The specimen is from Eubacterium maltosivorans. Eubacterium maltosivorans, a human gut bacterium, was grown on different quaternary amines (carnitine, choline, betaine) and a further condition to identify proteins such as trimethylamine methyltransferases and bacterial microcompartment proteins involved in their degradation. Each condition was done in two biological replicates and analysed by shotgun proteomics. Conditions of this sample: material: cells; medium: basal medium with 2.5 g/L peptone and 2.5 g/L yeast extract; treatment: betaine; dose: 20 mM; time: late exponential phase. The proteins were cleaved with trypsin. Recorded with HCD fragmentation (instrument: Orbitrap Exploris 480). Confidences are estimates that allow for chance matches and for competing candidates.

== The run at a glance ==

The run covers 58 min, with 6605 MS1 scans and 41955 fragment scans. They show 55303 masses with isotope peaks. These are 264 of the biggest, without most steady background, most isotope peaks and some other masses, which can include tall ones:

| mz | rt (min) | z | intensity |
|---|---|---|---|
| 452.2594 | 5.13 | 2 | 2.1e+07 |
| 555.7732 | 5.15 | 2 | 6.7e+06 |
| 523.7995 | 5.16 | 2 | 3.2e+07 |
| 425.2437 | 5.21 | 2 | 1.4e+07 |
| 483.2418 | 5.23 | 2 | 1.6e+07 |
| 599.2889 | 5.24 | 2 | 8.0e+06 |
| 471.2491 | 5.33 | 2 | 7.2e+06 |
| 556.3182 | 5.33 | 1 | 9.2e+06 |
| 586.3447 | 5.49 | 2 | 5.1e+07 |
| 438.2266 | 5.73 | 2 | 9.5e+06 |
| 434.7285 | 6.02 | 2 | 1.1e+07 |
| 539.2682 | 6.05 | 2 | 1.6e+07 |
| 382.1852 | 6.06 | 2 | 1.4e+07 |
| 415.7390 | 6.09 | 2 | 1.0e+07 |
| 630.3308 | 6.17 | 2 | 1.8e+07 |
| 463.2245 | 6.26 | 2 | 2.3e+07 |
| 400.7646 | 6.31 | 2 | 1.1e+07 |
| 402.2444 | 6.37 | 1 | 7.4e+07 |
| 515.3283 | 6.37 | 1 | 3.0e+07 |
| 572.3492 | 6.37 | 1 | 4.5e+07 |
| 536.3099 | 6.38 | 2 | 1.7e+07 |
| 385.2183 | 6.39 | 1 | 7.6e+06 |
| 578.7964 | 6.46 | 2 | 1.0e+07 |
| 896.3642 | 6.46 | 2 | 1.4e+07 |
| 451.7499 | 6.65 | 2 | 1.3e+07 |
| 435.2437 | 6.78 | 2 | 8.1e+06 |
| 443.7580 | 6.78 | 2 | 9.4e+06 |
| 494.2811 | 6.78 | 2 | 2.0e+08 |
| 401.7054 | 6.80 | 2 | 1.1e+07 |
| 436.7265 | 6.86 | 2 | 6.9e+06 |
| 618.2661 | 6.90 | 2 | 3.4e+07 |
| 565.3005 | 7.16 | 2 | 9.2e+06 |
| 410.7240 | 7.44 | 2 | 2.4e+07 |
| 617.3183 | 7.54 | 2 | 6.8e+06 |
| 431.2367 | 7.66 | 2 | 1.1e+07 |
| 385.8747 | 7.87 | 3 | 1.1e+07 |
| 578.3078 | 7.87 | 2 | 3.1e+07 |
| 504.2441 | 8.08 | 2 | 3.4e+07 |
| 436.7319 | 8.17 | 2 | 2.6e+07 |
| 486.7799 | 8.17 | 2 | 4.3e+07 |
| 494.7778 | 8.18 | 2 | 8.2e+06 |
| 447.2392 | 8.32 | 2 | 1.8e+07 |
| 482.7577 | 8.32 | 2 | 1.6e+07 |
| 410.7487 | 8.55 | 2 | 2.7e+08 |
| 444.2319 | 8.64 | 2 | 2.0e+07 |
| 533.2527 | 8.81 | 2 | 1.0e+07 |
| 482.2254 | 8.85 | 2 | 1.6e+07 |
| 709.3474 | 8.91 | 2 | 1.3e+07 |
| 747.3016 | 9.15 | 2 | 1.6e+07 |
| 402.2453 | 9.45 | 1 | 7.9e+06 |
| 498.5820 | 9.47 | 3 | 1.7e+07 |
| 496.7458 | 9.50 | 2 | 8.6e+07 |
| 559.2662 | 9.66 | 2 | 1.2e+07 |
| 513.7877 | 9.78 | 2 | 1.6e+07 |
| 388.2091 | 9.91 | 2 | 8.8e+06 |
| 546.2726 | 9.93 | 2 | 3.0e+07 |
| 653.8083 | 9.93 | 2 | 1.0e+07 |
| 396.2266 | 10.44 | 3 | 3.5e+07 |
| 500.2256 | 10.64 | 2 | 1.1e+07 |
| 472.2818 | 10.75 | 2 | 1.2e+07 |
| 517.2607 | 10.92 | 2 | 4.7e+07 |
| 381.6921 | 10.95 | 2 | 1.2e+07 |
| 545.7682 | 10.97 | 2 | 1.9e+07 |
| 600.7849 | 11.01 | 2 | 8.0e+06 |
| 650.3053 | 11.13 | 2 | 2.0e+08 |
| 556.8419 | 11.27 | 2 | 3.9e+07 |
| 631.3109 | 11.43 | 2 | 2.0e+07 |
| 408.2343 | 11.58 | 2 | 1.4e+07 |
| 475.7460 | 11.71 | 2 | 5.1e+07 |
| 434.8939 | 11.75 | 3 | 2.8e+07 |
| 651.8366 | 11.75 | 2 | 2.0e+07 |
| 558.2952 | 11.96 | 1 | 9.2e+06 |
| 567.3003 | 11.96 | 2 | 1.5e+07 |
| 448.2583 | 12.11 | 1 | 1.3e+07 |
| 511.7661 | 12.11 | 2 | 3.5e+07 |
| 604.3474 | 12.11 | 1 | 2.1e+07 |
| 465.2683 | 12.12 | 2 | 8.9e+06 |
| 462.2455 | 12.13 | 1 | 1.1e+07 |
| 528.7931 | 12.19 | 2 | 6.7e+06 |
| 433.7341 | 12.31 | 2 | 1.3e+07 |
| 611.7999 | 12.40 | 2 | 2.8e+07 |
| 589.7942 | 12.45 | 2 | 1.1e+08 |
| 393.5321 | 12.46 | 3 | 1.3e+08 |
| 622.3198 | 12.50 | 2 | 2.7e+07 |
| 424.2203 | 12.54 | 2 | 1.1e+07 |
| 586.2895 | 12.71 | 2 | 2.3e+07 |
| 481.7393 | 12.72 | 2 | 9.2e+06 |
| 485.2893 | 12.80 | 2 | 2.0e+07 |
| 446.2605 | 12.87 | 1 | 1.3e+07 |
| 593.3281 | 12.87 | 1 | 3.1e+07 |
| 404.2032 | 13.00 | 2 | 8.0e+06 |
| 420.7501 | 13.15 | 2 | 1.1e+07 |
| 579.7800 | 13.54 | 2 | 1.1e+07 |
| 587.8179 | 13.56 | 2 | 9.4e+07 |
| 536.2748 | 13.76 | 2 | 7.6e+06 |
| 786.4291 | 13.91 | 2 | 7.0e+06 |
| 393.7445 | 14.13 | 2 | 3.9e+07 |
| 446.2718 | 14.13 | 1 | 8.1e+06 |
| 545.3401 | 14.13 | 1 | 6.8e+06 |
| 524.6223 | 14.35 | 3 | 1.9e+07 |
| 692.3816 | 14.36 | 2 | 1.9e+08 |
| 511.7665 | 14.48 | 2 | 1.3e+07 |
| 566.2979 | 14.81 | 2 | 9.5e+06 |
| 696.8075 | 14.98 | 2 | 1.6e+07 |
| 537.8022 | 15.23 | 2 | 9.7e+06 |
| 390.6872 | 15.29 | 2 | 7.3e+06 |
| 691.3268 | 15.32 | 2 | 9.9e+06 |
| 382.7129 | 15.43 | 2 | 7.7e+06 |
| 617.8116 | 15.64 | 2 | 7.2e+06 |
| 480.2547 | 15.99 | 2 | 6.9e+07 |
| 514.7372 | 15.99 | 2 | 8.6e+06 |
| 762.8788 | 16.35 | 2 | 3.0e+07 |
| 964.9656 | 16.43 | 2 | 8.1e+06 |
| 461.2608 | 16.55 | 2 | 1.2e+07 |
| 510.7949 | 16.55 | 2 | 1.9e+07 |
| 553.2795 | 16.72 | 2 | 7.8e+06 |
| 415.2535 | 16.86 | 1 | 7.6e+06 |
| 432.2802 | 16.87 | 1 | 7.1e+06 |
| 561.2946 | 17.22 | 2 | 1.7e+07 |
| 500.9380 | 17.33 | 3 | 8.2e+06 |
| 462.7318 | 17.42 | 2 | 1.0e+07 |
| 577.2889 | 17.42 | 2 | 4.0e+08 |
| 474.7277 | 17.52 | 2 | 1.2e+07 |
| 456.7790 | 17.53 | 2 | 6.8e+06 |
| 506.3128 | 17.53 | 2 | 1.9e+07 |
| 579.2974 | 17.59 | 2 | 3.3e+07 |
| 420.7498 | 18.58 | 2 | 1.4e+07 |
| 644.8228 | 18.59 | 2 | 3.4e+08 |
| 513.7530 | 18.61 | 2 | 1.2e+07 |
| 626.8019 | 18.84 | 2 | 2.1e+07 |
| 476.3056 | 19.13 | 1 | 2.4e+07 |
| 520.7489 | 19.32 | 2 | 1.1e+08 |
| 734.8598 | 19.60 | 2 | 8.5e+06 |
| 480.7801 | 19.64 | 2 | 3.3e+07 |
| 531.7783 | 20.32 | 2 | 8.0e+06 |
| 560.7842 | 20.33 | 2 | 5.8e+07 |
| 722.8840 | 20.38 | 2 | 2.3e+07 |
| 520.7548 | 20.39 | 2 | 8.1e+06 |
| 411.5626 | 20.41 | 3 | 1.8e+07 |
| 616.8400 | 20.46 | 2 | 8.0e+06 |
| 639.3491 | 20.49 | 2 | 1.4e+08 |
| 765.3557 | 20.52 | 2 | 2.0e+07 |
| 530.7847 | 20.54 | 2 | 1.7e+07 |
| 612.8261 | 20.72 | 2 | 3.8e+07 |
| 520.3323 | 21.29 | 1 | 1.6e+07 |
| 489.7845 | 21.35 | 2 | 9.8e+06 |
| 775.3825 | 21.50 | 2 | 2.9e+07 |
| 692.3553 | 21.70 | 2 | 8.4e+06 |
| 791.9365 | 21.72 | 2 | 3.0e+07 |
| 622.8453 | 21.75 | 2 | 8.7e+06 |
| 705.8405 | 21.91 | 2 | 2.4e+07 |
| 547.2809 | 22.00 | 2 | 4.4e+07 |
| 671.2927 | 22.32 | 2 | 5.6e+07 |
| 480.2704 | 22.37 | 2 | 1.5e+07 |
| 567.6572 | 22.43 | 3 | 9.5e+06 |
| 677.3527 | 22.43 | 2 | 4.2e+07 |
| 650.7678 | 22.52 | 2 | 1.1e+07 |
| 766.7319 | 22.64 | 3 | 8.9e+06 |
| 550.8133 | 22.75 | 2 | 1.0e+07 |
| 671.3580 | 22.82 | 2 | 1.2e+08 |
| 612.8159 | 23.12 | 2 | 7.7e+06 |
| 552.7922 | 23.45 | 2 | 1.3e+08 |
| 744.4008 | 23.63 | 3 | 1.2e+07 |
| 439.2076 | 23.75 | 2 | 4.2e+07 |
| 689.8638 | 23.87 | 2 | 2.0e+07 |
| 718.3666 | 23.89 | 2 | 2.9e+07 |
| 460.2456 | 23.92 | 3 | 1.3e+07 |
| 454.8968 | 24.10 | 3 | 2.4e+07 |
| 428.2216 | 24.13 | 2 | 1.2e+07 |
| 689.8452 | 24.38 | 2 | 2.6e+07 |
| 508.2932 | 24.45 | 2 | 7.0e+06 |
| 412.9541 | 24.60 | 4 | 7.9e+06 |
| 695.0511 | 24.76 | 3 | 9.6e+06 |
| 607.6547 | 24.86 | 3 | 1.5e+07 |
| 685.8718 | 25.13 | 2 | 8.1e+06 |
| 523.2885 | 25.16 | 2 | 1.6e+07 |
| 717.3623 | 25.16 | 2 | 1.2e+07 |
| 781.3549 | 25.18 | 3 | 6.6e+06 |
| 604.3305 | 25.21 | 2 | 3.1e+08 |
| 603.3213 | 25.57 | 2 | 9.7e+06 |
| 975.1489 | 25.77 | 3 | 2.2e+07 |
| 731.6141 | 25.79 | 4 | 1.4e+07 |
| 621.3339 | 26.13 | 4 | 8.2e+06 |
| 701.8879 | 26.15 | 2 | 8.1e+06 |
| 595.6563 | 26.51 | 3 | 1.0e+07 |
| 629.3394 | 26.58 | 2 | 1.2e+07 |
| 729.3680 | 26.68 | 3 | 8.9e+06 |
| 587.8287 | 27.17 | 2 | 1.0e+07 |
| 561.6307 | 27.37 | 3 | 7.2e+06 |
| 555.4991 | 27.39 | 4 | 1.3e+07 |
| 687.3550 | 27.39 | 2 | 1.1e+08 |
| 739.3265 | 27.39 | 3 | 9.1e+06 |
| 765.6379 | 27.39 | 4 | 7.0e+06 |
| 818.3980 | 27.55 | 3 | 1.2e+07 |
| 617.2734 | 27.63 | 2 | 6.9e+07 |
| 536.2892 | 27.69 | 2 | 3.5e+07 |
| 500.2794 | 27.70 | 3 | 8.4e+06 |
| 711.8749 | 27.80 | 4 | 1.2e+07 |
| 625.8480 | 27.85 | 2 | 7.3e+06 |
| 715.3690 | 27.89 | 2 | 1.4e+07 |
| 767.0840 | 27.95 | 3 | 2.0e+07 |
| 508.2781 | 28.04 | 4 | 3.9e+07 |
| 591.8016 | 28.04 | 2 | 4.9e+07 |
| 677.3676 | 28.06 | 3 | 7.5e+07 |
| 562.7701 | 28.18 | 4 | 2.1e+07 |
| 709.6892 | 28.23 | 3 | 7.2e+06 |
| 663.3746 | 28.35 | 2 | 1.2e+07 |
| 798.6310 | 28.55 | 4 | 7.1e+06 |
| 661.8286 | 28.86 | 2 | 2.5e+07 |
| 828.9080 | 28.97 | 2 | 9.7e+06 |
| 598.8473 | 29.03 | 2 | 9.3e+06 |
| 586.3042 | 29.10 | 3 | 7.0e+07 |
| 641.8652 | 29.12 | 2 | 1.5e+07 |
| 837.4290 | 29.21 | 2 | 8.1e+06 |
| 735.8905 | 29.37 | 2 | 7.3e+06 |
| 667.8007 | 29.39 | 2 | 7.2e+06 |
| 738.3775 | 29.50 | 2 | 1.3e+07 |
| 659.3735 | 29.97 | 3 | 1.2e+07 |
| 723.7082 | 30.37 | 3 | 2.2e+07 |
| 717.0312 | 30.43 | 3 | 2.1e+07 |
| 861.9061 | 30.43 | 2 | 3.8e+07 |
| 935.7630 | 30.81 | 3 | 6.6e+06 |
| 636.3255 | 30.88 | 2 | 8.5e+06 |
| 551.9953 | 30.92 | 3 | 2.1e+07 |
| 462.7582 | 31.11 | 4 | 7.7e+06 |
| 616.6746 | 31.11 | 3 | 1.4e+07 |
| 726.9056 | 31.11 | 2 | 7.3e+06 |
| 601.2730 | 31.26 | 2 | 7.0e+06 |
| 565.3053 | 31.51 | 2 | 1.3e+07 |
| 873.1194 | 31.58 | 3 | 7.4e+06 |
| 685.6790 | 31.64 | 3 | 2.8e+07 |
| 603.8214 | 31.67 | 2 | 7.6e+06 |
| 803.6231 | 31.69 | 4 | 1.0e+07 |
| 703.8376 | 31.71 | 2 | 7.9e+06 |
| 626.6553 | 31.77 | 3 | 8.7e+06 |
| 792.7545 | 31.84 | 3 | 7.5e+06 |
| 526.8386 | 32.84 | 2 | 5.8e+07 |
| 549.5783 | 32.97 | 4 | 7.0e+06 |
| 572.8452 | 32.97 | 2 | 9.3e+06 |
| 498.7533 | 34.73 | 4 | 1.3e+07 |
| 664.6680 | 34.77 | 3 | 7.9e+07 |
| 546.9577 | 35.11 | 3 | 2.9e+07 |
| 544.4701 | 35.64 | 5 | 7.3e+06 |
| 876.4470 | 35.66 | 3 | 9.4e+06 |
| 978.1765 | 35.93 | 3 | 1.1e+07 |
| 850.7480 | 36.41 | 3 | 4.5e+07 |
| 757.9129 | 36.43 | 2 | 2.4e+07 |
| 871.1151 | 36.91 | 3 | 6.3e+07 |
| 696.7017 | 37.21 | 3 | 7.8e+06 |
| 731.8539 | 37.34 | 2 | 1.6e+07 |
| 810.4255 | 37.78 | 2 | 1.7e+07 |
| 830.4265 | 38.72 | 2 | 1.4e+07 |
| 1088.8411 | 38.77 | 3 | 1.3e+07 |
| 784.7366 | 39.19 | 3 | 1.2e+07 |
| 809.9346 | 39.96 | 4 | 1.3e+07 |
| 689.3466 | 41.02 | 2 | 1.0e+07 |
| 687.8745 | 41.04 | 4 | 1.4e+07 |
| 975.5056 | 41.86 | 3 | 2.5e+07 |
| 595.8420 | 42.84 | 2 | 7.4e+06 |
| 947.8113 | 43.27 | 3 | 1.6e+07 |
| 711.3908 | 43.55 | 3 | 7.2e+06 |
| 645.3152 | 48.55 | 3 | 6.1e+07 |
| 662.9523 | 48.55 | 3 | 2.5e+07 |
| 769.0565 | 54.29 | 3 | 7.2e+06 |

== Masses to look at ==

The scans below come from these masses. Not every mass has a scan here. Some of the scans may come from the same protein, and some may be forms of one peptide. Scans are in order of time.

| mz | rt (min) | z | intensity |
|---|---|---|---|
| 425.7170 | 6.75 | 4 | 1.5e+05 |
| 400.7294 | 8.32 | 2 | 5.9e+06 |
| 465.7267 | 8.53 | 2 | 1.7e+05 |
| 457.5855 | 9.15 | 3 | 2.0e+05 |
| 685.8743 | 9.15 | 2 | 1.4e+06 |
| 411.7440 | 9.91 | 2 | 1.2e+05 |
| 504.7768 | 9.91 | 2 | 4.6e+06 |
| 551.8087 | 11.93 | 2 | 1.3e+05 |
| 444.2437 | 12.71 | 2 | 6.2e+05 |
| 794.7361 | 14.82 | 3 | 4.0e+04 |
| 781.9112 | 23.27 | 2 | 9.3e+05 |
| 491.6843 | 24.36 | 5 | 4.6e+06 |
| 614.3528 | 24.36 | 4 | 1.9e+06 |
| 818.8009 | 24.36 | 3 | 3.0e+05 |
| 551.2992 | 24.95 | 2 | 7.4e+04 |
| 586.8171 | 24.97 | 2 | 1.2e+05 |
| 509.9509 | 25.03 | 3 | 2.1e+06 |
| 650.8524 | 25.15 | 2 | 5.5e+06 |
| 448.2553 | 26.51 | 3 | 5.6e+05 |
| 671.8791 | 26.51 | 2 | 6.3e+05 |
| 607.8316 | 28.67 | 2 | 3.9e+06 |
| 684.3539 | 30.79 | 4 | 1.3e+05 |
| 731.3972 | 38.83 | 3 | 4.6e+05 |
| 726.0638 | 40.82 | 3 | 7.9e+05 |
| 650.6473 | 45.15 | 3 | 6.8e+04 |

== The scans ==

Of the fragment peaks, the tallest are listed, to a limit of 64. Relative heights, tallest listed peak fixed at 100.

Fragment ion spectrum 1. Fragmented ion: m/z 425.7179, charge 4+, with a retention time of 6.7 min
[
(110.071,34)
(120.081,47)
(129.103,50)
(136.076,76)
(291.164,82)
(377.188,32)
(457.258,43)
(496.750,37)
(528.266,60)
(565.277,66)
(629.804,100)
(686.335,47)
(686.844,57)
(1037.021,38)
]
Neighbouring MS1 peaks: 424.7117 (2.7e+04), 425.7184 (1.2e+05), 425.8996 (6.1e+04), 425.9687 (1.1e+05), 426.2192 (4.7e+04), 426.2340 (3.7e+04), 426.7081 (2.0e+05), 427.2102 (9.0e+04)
What each peak is:
m/z 457.258: y4
m/z 496.750: y8 2+
m/z 565.277: y9 2+
m/z 377.188: y9 3+
m/z 629.804: y10 2+
m/z 686.335: y11 2+
m/z 110.071: imm(H)
m/z 136.076: imm(Y)
Possible sequences: {"TQVIEHDRTYPQGR": 0.90}
Protein: Ferredoxin (CPZ25_005375, A0A4P9C7S4)

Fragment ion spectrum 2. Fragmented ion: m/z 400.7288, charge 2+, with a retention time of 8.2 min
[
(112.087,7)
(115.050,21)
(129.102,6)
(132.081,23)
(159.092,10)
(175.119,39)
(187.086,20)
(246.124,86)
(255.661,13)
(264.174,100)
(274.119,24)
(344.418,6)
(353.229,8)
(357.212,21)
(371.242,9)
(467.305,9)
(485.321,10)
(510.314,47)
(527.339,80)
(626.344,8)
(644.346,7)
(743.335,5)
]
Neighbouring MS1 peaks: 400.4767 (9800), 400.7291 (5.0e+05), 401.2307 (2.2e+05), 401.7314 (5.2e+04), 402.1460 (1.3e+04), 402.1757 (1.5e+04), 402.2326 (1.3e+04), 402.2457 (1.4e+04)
What each peak is: none made
Possible sequences: no reliable match

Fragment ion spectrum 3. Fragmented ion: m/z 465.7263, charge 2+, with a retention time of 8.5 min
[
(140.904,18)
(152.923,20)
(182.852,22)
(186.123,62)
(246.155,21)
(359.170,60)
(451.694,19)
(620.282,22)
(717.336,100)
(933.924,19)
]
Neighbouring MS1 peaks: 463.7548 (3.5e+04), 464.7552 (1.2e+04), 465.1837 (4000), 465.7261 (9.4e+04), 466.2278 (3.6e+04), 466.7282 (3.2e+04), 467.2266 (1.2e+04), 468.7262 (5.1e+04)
What each peak is:
m/z 246.155: y2
m/z 620.282: y5
m/z 717.336: y6
m/z 359.170: y6 2+
m/z 186.123: a2
Possible sequences: {"NVPQMDAR": 0.90}
Protein: Hydroxyacid dehydrogenase (CPZ25_012655, A0A4P9CBC8)

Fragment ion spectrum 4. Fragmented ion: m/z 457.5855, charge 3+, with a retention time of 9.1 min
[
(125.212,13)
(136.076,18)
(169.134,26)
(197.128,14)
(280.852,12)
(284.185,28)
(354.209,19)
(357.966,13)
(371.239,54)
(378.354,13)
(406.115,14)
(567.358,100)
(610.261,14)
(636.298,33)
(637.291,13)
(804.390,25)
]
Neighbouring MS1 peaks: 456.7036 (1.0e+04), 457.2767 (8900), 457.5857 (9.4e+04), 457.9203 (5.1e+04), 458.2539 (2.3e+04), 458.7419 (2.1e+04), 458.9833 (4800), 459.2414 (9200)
What each peak is:
m/z 371.239: y3
m/z 567.358: y5
m/z 284.185: y5 2+
m/z 636.298: b6
m/z 804.390: b8
m/z 354.209: y3-NH3
m/z 169.134: internal-PV-CO
m/z 197.128: internal-PV
m/z 136.076: imm(Y)
Possible sequences: {"YAKGESPAPVPVR": 0.90}
Protein: Propanediol dehydratase medium subunit PduD (pduD, A0A4P9C8G2)

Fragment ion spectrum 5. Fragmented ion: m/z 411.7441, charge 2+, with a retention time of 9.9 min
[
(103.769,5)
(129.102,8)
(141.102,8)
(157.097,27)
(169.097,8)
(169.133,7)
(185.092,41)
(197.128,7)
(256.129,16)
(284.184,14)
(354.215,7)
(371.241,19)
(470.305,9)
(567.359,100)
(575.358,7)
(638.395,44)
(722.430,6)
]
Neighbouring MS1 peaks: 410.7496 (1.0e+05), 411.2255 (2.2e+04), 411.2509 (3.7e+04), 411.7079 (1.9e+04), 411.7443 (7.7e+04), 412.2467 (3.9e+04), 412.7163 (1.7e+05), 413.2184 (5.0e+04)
Compared with scan 4, the neutral mass is about 548.26 Da lighter. The peaks in common include that scan's y3, y5 and y5 2+. Shifted by that mass: scan 4's b8 to 256.129 (b3 here).
What each peak is:
m/z 371.241: y3
m/z 470.305: y4
m/z 567.359: y5
m/z 284.184: y5 2+
m/z 638.395: y6
m/z 185.092: b2
m/z 256.129: b3
m/z 354.215: y3-NH3
m/z 157.097: a2
m/z 141.102: internal-PA-CO
m/z 169.097: internal-PA
m/z 169.133: internal-PV-CO
m/z 197.128: internal-PV
Possible sequences: {"SPAPVPVR": 0.99}
Protein: Propanediol dehydratase medium subunit PduD (pduD, A0A4P9C8G2)

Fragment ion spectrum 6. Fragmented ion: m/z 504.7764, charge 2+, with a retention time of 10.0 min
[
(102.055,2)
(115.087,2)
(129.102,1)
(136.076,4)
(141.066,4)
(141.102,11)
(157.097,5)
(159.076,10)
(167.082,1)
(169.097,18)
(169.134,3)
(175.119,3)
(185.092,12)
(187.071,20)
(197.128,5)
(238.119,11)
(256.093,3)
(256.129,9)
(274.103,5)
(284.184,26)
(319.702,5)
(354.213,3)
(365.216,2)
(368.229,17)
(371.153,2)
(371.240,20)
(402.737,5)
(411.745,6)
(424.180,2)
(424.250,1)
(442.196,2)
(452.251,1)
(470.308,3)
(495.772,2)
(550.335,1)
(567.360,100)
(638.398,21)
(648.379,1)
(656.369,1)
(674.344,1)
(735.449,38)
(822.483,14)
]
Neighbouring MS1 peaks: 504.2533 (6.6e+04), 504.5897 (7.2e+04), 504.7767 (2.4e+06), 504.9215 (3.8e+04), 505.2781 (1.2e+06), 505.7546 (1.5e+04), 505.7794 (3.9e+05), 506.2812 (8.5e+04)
Relative to scan 5, this peptide measures about 186.06 Da heavier. The two peak together, so the shorter may have broken off the longer in the ion source. Shared peaks include that scan's y3, y4, y5, y5 2+ and y6. Moved by the same mass: that scan's b2 to 371.153 (b4 here), b3 to 442.196 (b5 here).
What each peak is:
m/z 175.119: y1
m/z 371.240: y3
m/z 470.308: y4
m/z 567.360: y5
m/z 284.184: y5 2+
m/z 638.398: y6
m/z 319.702: y6 2+
m/z 735.449: y7
m/z 368.229: y7 2+
m/z 822.483: y8
m/z 411.745: y8 2+
m/z 187.071: b2
m/z 274.103: b3
m/z 371.153: b4
m/z 442.196: b5
m/z 354.213: y3-NH3
m/z 550.335: y5-NH3
m/z 402.737: y8-H2O 2+
m/z 256.093: b3-H2O
m/z 424.180: b5-H2O
m/z 159.076: a2
m/z 495.772: precursor-H2O 2+
m/z 141.102: internal-PA-CO
m/z 157.097: internal-SP-CO
m/z 167.082: internal-SP-H2O
m/z 169.097: internal-PA
m/z 169.134: internal-PV-CO
m/z 185.092: internal-SP
m/z 197.128: internal-PV
m/z 238.119: internal-SPA-H2O
m/z 256.129: internal-SPA
m/z 365.216: internal-PAPV
m/z 102.055: imm(E)
Possible sequences: {"GESPAPVPVR": 0.99}
Protein: Propanediol dehydratase medium subunit PduD (pduD, A0A4P9C8G2)

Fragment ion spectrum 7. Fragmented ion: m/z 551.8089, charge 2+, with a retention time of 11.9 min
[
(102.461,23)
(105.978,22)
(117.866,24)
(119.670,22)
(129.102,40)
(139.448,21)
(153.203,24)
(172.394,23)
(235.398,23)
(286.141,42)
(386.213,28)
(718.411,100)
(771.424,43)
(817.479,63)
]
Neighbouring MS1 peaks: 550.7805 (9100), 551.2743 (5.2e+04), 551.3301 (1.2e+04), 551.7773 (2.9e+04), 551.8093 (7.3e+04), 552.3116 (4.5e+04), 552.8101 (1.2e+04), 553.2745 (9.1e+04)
What each peak is:
m/z 718.411: y7
m/z 817.479: y8
m/z 286.141: b3
m/z 129.102: y1-H2O
Possible sequences: {"DGLVGSELKGK": 0.60}
Protein: Hydroxyacid dehydrogenase (CPZ25_012655, A0A4P9CBC8), if the peptide is right

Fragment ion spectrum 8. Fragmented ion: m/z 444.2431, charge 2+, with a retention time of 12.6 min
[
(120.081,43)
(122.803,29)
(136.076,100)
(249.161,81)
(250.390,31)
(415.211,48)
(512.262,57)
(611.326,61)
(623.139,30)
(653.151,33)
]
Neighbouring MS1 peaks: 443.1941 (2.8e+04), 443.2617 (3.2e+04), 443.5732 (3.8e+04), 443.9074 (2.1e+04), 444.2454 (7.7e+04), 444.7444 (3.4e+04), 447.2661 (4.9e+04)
What each peak is:
m/z 415.211: y3
m/z 512.262: y4
m/z 611.326: y5
m/z 249.161: a2
m/z 136.076: imm(Y)
Possible sequences: {"YIVPHMK": 0.98}
Protein: 3-oxoacyl-ACP reductase (CPZ25_012155, A0A4P9C8Y0)

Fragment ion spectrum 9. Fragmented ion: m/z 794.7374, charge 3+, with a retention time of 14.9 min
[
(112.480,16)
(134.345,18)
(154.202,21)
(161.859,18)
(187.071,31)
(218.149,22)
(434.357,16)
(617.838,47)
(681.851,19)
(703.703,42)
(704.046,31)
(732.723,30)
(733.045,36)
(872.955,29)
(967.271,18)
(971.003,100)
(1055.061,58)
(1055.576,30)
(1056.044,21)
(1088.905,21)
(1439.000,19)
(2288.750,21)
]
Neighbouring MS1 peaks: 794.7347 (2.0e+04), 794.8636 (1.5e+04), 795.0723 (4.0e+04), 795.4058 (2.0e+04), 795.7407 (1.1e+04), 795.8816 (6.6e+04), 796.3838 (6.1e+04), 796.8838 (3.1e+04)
Compared with scan 6, the neutral mass is about 1373.65 Da heavier. Recurring here: scan 6's b2. Shifted by that mass, divided by the ion's charge: that scan's y5 2+ to 971.003 (y17 2+ here), y7 2+ to 1055.061 (y19 2+ here).
What each peak is:
m/z 218.149: y2
m/z 872.955: y15 2+
m/z 971.003: y17 2+
m/z 1055.061: y19 2+
m/z 703.703: y19 3+
m/z 187.071: b2
Possible sequences: {"GESPAPVPVRNDQMARPAYQAK": 0.60}
Protein: Propanediol dehydratase medium subunit PduD (pduD, A0A4P9C8G2), if the peptide is right

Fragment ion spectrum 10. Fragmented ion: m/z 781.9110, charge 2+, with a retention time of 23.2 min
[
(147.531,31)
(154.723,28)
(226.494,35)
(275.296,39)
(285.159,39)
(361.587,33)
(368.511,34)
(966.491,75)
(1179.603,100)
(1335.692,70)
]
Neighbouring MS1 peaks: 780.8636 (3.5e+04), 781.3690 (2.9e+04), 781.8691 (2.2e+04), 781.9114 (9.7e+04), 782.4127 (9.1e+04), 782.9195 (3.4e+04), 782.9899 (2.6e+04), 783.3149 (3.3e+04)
What each peak is:
m/z 966.491: y9
m/z 1179.603: y11
m/z 1335.692: y13
m/z 285.159: b3
Possible sequences: {"VQGVNVTDFQSAAVK": 0.90}
Protein: Methylenetetrahydrofolate reductase (CPZ25_011925, A0A4P9C984)

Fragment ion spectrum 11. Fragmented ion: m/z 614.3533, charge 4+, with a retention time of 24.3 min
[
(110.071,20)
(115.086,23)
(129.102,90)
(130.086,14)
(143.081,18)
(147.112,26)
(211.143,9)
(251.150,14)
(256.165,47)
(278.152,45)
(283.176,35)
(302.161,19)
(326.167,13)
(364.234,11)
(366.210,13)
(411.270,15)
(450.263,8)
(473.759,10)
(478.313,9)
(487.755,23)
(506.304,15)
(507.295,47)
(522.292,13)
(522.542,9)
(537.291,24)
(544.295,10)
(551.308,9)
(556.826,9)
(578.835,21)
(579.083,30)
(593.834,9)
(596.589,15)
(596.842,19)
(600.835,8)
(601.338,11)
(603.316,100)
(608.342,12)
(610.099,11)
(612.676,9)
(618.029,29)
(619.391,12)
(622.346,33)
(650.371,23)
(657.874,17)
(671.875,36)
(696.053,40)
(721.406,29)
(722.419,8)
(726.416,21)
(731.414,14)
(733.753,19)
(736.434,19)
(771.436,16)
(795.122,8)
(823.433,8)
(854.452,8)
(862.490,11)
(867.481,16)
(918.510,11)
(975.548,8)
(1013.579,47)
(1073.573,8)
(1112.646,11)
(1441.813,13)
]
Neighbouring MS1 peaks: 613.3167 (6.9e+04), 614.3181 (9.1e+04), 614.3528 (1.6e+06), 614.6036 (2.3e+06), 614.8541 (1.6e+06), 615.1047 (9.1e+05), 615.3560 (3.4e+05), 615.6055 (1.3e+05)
What each peak is:
m/z 147.112: y1
m/z 278.152: y2
m/z 603.316: y5
m/z 302.161: y5 2+
m/z 731.414: y6
m/z 366.210: y6 2+
m/z 1013.579: y9
m/z 507.295: y9 2+
m/z 1112.646: y10
m/z 556.826: y10 2+
m/z 450.263: y12 3+
m/z 854.452: y15 2+
m/z 918.510: y16 2+
m/z 612.676: y16 3+
m/z 696.053: y18 3+
m/z 733.753: y19 3+
m/z 771.436: y20 3+
m/z 578.835: y20 4+
m/z 795.122: y21 3+
m/z 596.589: y21 4+
m/z 143.081: b2
m/z 256.165: b3
m/z 506.304: b5
m/z 619.391: b6
m/z 622.346: b11 2+
m/z 671.875: b12 2+
m/z 1441.813: b13
m/z 721.406: b13 2+
m/z 862.490: b16 2+
m/z 618.029: b17 3+
m/z 650.371: b18 3+
m/z 726.416: b20 3+
m/z 129.102: y1-H2O
m/z 130.086: y1-NH3
m/z 115.086: a2
m/z 478.313: a5
m/z 610.099: precursor-NH3 4+
m/z 251.150: internal-LH
m/z 283.176: internal-PGK
m/z 364.234: internal-LLH
m/z 411.270: internal-PGKK
m/z 110.071: imm(H)
m/z 579.083: y20 4+ M+1
m/z 596.842: y21 4+ M+1
Possible sequences: {"AALLHIKETEHVVPGKKPVEMK": 0.99}
Protein: Propanediol dehydratase medium subunit PduD (pduD, A0A4P9C8G2)

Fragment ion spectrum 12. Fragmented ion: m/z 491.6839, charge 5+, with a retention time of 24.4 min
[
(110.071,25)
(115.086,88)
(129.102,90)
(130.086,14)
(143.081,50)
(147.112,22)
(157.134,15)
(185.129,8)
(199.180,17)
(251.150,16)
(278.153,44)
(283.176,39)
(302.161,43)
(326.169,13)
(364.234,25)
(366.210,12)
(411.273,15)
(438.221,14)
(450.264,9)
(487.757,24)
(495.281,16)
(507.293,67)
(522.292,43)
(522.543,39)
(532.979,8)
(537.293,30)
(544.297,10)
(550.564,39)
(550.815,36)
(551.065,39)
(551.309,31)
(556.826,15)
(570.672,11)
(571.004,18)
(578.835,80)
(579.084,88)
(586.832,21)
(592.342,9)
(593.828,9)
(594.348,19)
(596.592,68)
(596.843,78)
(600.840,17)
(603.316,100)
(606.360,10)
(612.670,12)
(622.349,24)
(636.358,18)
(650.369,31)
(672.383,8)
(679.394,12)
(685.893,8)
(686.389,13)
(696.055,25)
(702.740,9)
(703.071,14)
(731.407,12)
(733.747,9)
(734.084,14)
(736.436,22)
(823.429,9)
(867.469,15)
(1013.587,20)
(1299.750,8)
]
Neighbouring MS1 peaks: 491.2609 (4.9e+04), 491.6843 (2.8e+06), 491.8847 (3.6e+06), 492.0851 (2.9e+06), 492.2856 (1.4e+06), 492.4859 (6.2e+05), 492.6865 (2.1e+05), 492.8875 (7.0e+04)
The same neutral mass as scan 11, at another charge and at about the same time. Recurring here: that scan's y6 2+, y9, y9 2+, y10 2+, y12 3+, y16 3+, y18 3+ and y19 3+.
What each peak is:
m/z 147.112: y1
m/z 278.153: y2
m/z 603.316: y5
m/z 302.161: y5 2+
m/z 731.407: y6
m/z 366.210: y6 2+
m/z 1013.587: y9
m/z 507.293: y9 2+
m/z 556.826: y10 2+
m/z 606.360: y11 2+
m/z 450.264: y12 3+
m/z 612.670: y16 3+
m/z 650.369: y17 3+
m/z 696.055: y18 3+
m/z 733.747: y19 3+
m/z 143.081: b2
m/z 622.349: b11 2+
m/z 129.102: y1-H2O
m/z 130.086: y1-NH3
m/z 115.086: a2
m/z 283.176: internal-PGK
m/z 326.169: internal-PVE
m/z 364.234: internal-LLH
m/z 411.273: internal-PGKK
m/z 110.071: imm(H)
m/z 734.084: y19 3+ M+1
Possible sequences: {"AALLHIKETEHVVPGKKPVEMK": 0.99}
Protein: Propanediol dehydratase medium subunit PduD (pduD, A0A4P9C8G2)

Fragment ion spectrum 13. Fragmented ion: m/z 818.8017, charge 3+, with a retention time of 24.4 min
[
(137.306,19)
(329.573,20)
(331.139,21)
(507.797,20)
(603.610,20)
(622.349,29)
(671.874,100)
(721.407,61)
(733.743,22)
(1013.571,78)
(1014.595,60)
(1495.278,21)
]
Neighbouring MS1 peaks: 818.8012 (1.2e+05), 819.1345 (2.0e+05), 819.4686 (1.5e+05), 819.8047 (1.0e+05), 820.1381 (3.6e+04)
The same neutral mass as scan 11, at another charge and at about the same time. Recurring here: scan 11's b11 2+, b12 2+, b13 2+ and y9.
What each peak is:
m/z 1013.571: y9
m/z 622.349: b11 2+
m/z 671.874: b12 2+
m/z 721.407: b13 2+
Possible sequences: {"AALLHIKETEHVVPGKKPVEMK": 0.60}
Protein: Propanediol dehydratase medium subunit PduD (pduD, A0A4P9C8G2), if the peptide is right

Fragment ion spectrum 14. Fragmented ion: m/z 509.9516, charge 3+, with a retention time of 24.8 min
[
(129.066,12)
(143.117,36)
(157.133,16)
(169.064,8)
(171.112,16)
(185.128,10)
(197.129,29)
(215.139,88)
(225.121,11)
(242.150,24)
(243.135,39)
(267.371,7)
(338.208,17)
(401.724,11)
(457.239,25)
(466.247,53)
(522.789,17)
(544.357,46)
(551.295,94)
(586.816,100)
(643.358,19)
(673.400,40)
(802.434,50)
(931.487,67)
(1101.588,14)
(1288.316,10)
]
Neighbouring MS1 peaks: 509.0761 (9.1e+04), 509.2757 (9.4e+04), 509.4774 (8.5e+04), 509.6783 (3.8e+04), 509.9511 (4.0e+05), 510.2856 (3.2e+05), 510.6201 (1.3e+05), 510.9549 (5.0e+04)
What each peak is:
m/z 544.357: y5
m/z 673.400: y6
m/z 802.434: y7
m/z 401.724: y7 2+
m/z 931.487: y8
m/z 466.247: y8 2+
m/z 522.789: y9 2+
m/z 1101.588: y10
m/z 551.295: y10 2+
m/z 586.816: y11 2+
m/z 643.358: y12 2+
m/z 243.135: b2
m/z 457.239: y8-H2O 2+
m/z 225.121: b2-H2O
m/z 338.208: b3-H2O
m/z 215.139: a2
m/z 129.066: internal-AG
m/z 143.117: internal-GI-CO
m/z 157.133: internal-IA-CO
m/z 171.112: internal-GI
m/z 185.128: internal-IA
m/z 242.150: internal-IAG
Possible sequences: {"EIIAGIEEEGLKAR": 0.99}
Protein: Propanediol dehydratase medium subunit PduD (pduD, A0A4P9C8G2)

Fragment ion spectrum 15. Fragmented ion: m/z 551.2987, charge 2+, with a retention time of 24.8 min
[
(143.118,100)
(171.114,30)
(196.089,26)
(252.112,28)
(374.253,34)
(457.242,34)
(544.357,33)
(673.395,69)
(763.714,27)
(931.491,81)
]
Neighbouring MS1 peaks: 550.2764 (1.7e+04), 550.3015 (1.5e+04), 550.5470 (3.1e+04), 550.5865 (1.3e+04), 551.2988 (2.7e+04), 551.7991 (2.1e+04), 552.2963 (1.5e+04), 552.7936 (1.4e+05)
Compared with scan 14, the neutral mass is about 426.25 Da lighter. The peaks in common include that scan's y5, y6 and y8.
What each peak is:
m/z 374.253: y3
m/z 544.357: y5
m/z 673.395: y6
m/z 931.491: y8
m/z 171.114: b2
m/z 457.242: y8-H2O 2+
m/z 143.118: a2
Possible sequences: {"GIEEEGLKAR": 0.85}
Protein: Propanediol dehydratase medium subunit PduD (pduD, A0A4P9C8G2)

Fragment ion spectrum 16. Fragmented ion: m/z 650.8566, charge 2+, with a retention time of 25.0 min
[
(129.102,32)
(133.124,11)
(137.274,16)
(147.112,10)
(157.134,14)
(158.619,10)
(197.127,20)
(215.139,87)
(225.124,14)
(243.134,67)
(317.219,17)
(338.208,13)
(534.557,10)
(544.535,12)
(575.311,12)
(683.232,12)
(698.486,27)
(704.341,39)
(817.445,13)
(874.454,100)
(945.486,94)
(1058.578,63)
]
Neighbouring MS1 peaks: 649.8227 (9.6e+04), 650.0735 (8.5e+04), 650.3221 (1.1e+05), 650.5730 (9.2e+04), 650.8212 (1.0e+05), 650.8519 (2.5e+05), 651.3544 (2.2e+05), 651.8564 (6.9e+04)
Relative to scan 14, this peptide measures about 227.13 Da lighter. Shared peaks include scan 14's b2. Shifted by that mass: that scan's y5 to 317.219 (y3 here), y7 to 575.311 (y5 here), y8 to 704.341 (y6 here), y10 to 874.454 (y8 here).
What each peak is:
m/z 147.112: y1
m/z 317.219: y3
m/z 575.311: y5
m/z 704.341: y6
m/z 817.445: y7
m/z 874.454: y8
m/z 945.486: y9
m/z 1058.578: y10
m/z 243.134: b2
m/z 129.102: y1-H2O
m/z 225.124: b2-H2O
m/z 338.208: b3-H2O
m/z 215.139: a2
Possible sequences: {"EIIAGIEEEGLK": 0.90}
Protein: Propanediol dehydratase medium subunit PduD (pduD, A0A4P9C8G2)

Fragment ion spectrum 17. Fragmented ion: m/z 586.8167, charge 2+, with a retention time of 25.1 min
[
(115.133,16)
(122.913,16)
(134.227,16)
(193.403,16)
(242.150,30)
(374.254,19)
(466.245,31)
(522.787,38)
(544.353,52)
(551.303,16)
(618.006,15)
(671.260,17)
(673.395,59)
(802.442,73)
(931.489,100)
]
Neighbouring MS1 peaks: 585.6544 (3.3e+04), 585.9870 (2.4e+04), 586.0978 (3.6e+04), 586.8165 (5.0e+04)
Compared with scan 15, the neutral mass is about 71.04 Da heavier. The two peak together, so the shorter may have broken off the longer in the ion source. Shared peaks include scan 15's y3, y5, y6 and y8. Moved by the same mass: that scan's b2 to 242.150 (b3 here).
What each peak is:
m/z 374.254: y3
m/z 544.353: y5
m/z 673.395: y6
m/z 802.442: y7
m/z 931.489: y8
m/z 466.245: y8 2+
m/z 522.787: y9 2+
m/z 551.303: y10 2+
m/z 242.150: b3
Possible sequences: {"AGIEEEGLKAR": 0.99}
Protein: Propanediol dehydratase medium subunit PduD (pduD, A0A4P9C8G2)

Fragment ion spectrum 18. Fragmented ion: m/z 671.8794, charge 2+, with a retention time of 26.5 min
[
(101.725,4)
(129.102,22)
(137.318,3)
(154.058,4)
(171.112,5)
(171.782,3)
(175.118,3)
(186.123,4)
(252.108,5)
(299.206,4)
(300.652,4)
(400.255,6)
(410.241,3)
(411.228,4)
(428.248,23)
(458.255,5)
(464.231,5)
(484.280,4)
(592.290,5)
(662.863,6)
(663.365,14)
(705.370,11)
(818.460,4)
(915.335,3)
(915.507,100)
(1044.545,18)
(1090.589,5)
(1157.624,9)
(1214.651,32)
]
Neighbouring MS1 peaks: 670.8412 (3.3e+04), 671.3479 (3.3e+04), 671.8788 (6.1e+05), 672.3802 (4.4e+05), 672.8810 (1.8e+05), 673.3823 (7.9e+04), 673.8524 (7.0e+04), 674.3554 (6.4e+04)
What each peak is:
m/z 175.118: y1
m/z 464.231: y4
m/z 592.290: y5
m/z 705.370: y6
m/z 818.460: y7
m/z 915.507: y8
m/z 458.255: y8 2+
m/z 1044.545: y9
m/z 1157.624: y10
m/z 1214.651: y11
m/z 186.123: b2
m/z 299.206: b3
m/z 428.248: b4
m/z 410.241: b4-H2O
m/z 411.228: b4-NH3
m/z 400.255: a4
m/z 662.863: precursor-H2O 2+
m/z 663.365: precursor-NH3 2+
m/z 171.112: internal-GL
Possible sequences: {"KGLEPILQMTGR": 0.99}
Protein: Methylenetetrahydrofolate reductase (CPZ25_011925, A0A4P9C984)

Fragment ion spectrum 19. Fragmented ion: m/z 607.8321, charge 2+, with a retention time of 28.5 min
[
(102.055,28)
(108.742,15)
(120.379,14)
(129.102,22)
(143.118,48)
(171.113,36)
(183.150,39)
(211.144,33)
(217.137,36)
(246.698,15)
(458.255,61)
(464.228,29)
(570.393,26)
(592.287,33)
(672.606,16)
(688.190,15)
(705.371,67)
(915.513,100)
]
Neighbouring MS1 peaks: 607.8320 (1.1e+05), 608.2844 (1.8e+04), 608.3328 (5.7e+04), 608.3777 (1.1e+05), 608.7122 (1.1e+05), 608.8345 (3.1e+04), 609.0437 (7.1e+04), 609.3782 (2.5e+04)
Relative to scan 18, the neutral mass is about 128.09 Da lighter. Shared peaks include scan 18's y4, y5, y6, y8 and y8 2+. Moved by the same mass: scan 18's b3 to 171.113 (b2 here).
What each peak is:
m/z 464.228: y4
m/z 592.287: y5
m/z 705.371: y6
m/z 915.513: y8
m/z 458.255: y8 2+
m/z 171.113: b2
m/z 143.118: a2
m/z 183.150: internal-PI-CO
m/z 211.144: internal-PI
m/z 102.055: imm(E)
Possible sequences: {"GLEPILQMTGR": 0.99}
Protein: Methylenetetrahydrofolate reductase (CPZ25_011925, A0A4P9C984)

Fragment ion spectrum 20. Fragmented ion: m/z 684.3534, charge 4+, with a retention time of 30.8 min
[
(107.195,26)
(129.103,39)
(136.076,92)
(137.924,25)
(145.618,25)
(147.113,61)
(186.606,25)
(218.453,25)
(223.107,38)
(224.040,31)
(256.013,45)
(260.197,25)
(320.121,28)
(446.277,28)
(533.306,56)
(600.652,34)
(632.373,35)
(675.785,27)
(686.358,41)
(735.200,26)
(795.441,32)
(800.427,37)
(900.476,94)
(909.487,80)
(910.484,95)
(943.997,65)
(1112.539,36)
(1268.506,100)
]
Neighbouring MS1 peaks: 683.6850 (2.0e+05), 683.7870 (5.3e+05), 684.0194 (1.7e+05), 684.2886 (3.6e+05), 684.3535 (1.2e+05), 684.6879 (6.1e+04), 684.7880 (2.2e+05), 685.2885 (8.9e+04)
What each peak is: none made
Possible sequences: no confident match

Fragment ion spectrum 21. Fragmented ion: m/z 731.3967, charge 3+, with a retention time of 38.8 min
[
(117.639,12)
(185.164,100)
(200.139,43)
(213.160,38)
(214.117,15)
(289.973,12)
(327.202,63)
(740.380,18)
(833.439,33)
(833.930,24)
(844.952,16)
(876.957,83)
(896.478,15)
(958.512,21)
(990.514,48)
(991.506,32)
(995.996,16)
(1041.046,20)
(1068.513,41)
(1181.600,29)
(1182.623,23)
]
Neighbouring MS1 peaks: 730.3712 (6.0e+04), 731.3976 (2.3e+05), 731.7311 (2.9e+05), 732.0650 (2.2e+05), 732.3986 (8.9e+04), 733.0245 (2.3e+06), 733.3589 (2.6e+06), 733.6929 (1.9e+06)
What each peak is:
m/z 896.478: y7
m/z 1068.513: y9
m/z 1181.600: y10
m/z 740.380: y13 2+
m/z 833.439: y15 2+
m/z 876.957: y16 2+
m/z 990.514: y18 2+
m/z 213.160: b2
m/z 327.202: b3
m/z 844.952: y16-CH4SO 2+
m/z 958.512: y18-CH4SO 2+
m/z 185.164: a2
m/z 200.139: internal-KA
m/z 214.117: internal-VN
Possible sequences: {"IVNISSVNALIGDKADM[Oxidation]FIR": 0.90}
Protein: 3-oxoacyl-ACP reductase (CPZ25_012155, A0A4P9C8Y0)

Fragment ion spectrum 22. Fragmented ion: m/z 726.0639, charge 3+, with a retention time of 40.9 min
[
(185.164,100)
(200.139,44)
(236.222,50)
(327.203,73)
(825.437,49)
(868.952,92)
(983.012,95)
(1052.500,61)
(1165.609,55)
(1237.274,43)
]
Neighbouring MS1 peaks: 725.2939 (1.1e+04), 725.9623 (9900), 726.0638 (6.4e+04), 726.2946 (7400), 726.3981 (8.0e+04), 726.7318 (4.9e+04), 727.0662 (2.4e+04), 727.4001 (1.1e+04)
Against scan 21, this peptide measures about 16.00 Da lighter. The peaks in common include scan 21's b3. Shifted by that mass, divided by the ion's charge: that scan's y10 to 1165.609, y15 2+ to 825.437, y16 2+ to 868.952.
What each peak is:
m/z 1165.609: y10
m/z 825.437: y15 2+
m/z 868.952: y16 2+
m/z 327.203: b3
m/z 185.164: a2
m/z 200.139: internal-KA
Possible sequences: {"IVNISSVNALIGDKADMFIR": 0.90}
Protein: 3-oxoacyl-ACP reductase (CPZ25_012155, A0A4P9C8Y0)

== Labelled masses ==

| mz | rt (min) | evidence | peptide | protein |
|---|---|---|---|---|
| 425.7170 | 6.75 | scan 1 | TQVIEHDRTYPQGR | Ferredoxin (A0A4P9C7S4) |
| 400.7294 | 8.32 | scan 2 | unknown | - |
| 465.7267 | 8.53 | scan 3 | NVPQMDAR | Hydroxyacid dehydrogenase (A0A4P9CBC8) |
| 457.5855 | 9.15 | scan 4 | YAKGESPAPVPVR | pduD |
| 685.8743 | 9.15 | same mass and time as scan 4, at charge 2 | YAKGESPAPVPVR | pduD |
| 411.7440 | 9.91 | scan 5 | SPAPVPVR | pduD |
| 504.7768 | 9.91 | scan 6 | GESPAPVPVR | pduD |
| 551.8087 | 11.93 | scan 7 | DGLVGSELKGK (uncertain) | Hydroxyacid dehydrogenase (A0A4P9CBC8), if the peptide is right |
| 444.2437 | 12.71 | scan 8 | YIVPHMK | 3-oxoacyl-ACP reductase (A0A4P9C8Y0) |
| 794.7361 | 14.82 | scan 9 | GESPAPVPVRNDQMARPAYQAK (uncertain) | pduD, if the peptide is right |
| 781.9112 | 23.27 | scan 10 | VQGVNVTDFQSAAVK | Methylenetetrahydrofolate reductase (A0A4P9C984) |
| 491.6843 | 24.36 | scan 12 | AALLHIKETEHVVPGKKPVEMK | pduD |
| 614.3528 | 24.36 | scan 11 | AALLHIKETEHVVPGKKPVEMK | pduD |
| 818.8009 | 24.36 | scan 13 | AALLHIKETEHVVPGKKPVEMK (uncertain) | pduD, if the peptide is right |
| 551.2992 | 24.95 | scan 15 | GIEEEGLKAR | pduD |
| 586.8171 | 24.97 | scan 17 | AGIEEEGLKAR | pduD |
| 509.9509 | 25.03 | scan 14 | EIIAGIEEEGLKAR | pduD |
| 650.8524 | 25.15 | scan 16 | EIIAGIEEEGLK | pduD |
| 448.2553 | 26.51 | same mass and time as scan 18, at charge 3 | KGLEPILQMTGR | Methylenetetrahydrofolate reductase (A0A4P9C984) |
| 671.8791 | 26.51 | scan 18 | KGLEPILQMTGR | Methylenetetrahydrofolate reductase (A0A4P9C984) |
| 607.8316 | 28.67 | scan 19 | GLEPILQMTGR | Methylenetetrahydrofolate reductase (A0A4P9C984) |
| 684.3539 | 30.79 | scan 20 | unknown | - |
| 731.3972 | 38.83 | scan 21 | IVNISSVNALIGDKADM[Oxidation]FIR | 3-oxoacyl-ACP reductase (A0A4P9C8Y0) |
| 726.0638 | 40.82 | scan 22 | IVNISSVNALIGDKADMFIR | 3-oxoacyl-ACP reductase (A0A4P9C8Y0) |
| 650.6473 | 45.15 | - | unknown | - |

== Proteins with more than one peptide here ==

- Scans 4, 5, 6, 11, 12, 14, 15, 16 and 17: 8 peptides of Propanediol dehydratase medium subunit PduD (pduD, A0A4P9C8G2). These scans cover residues 88-101, 173-185 and 198-219 of its 223 residues. Scans 9 and 13 may belong here too.
- Scans 8, 21 and 22: 2 peptides of 3-oxoacyl-ACP reductase (CPZ25_012155, A0A4P9C8Y0). These scans cover residues 124-130 and 137-156 of its 255 residues.
- Scans 10, 18 and 19: 3 peptides of Methylenetetrahydrofolate reductase (CPZ25_011925, A0A4P9C984). These scans cover residues 46-60 and 73-84 of its 296 residues.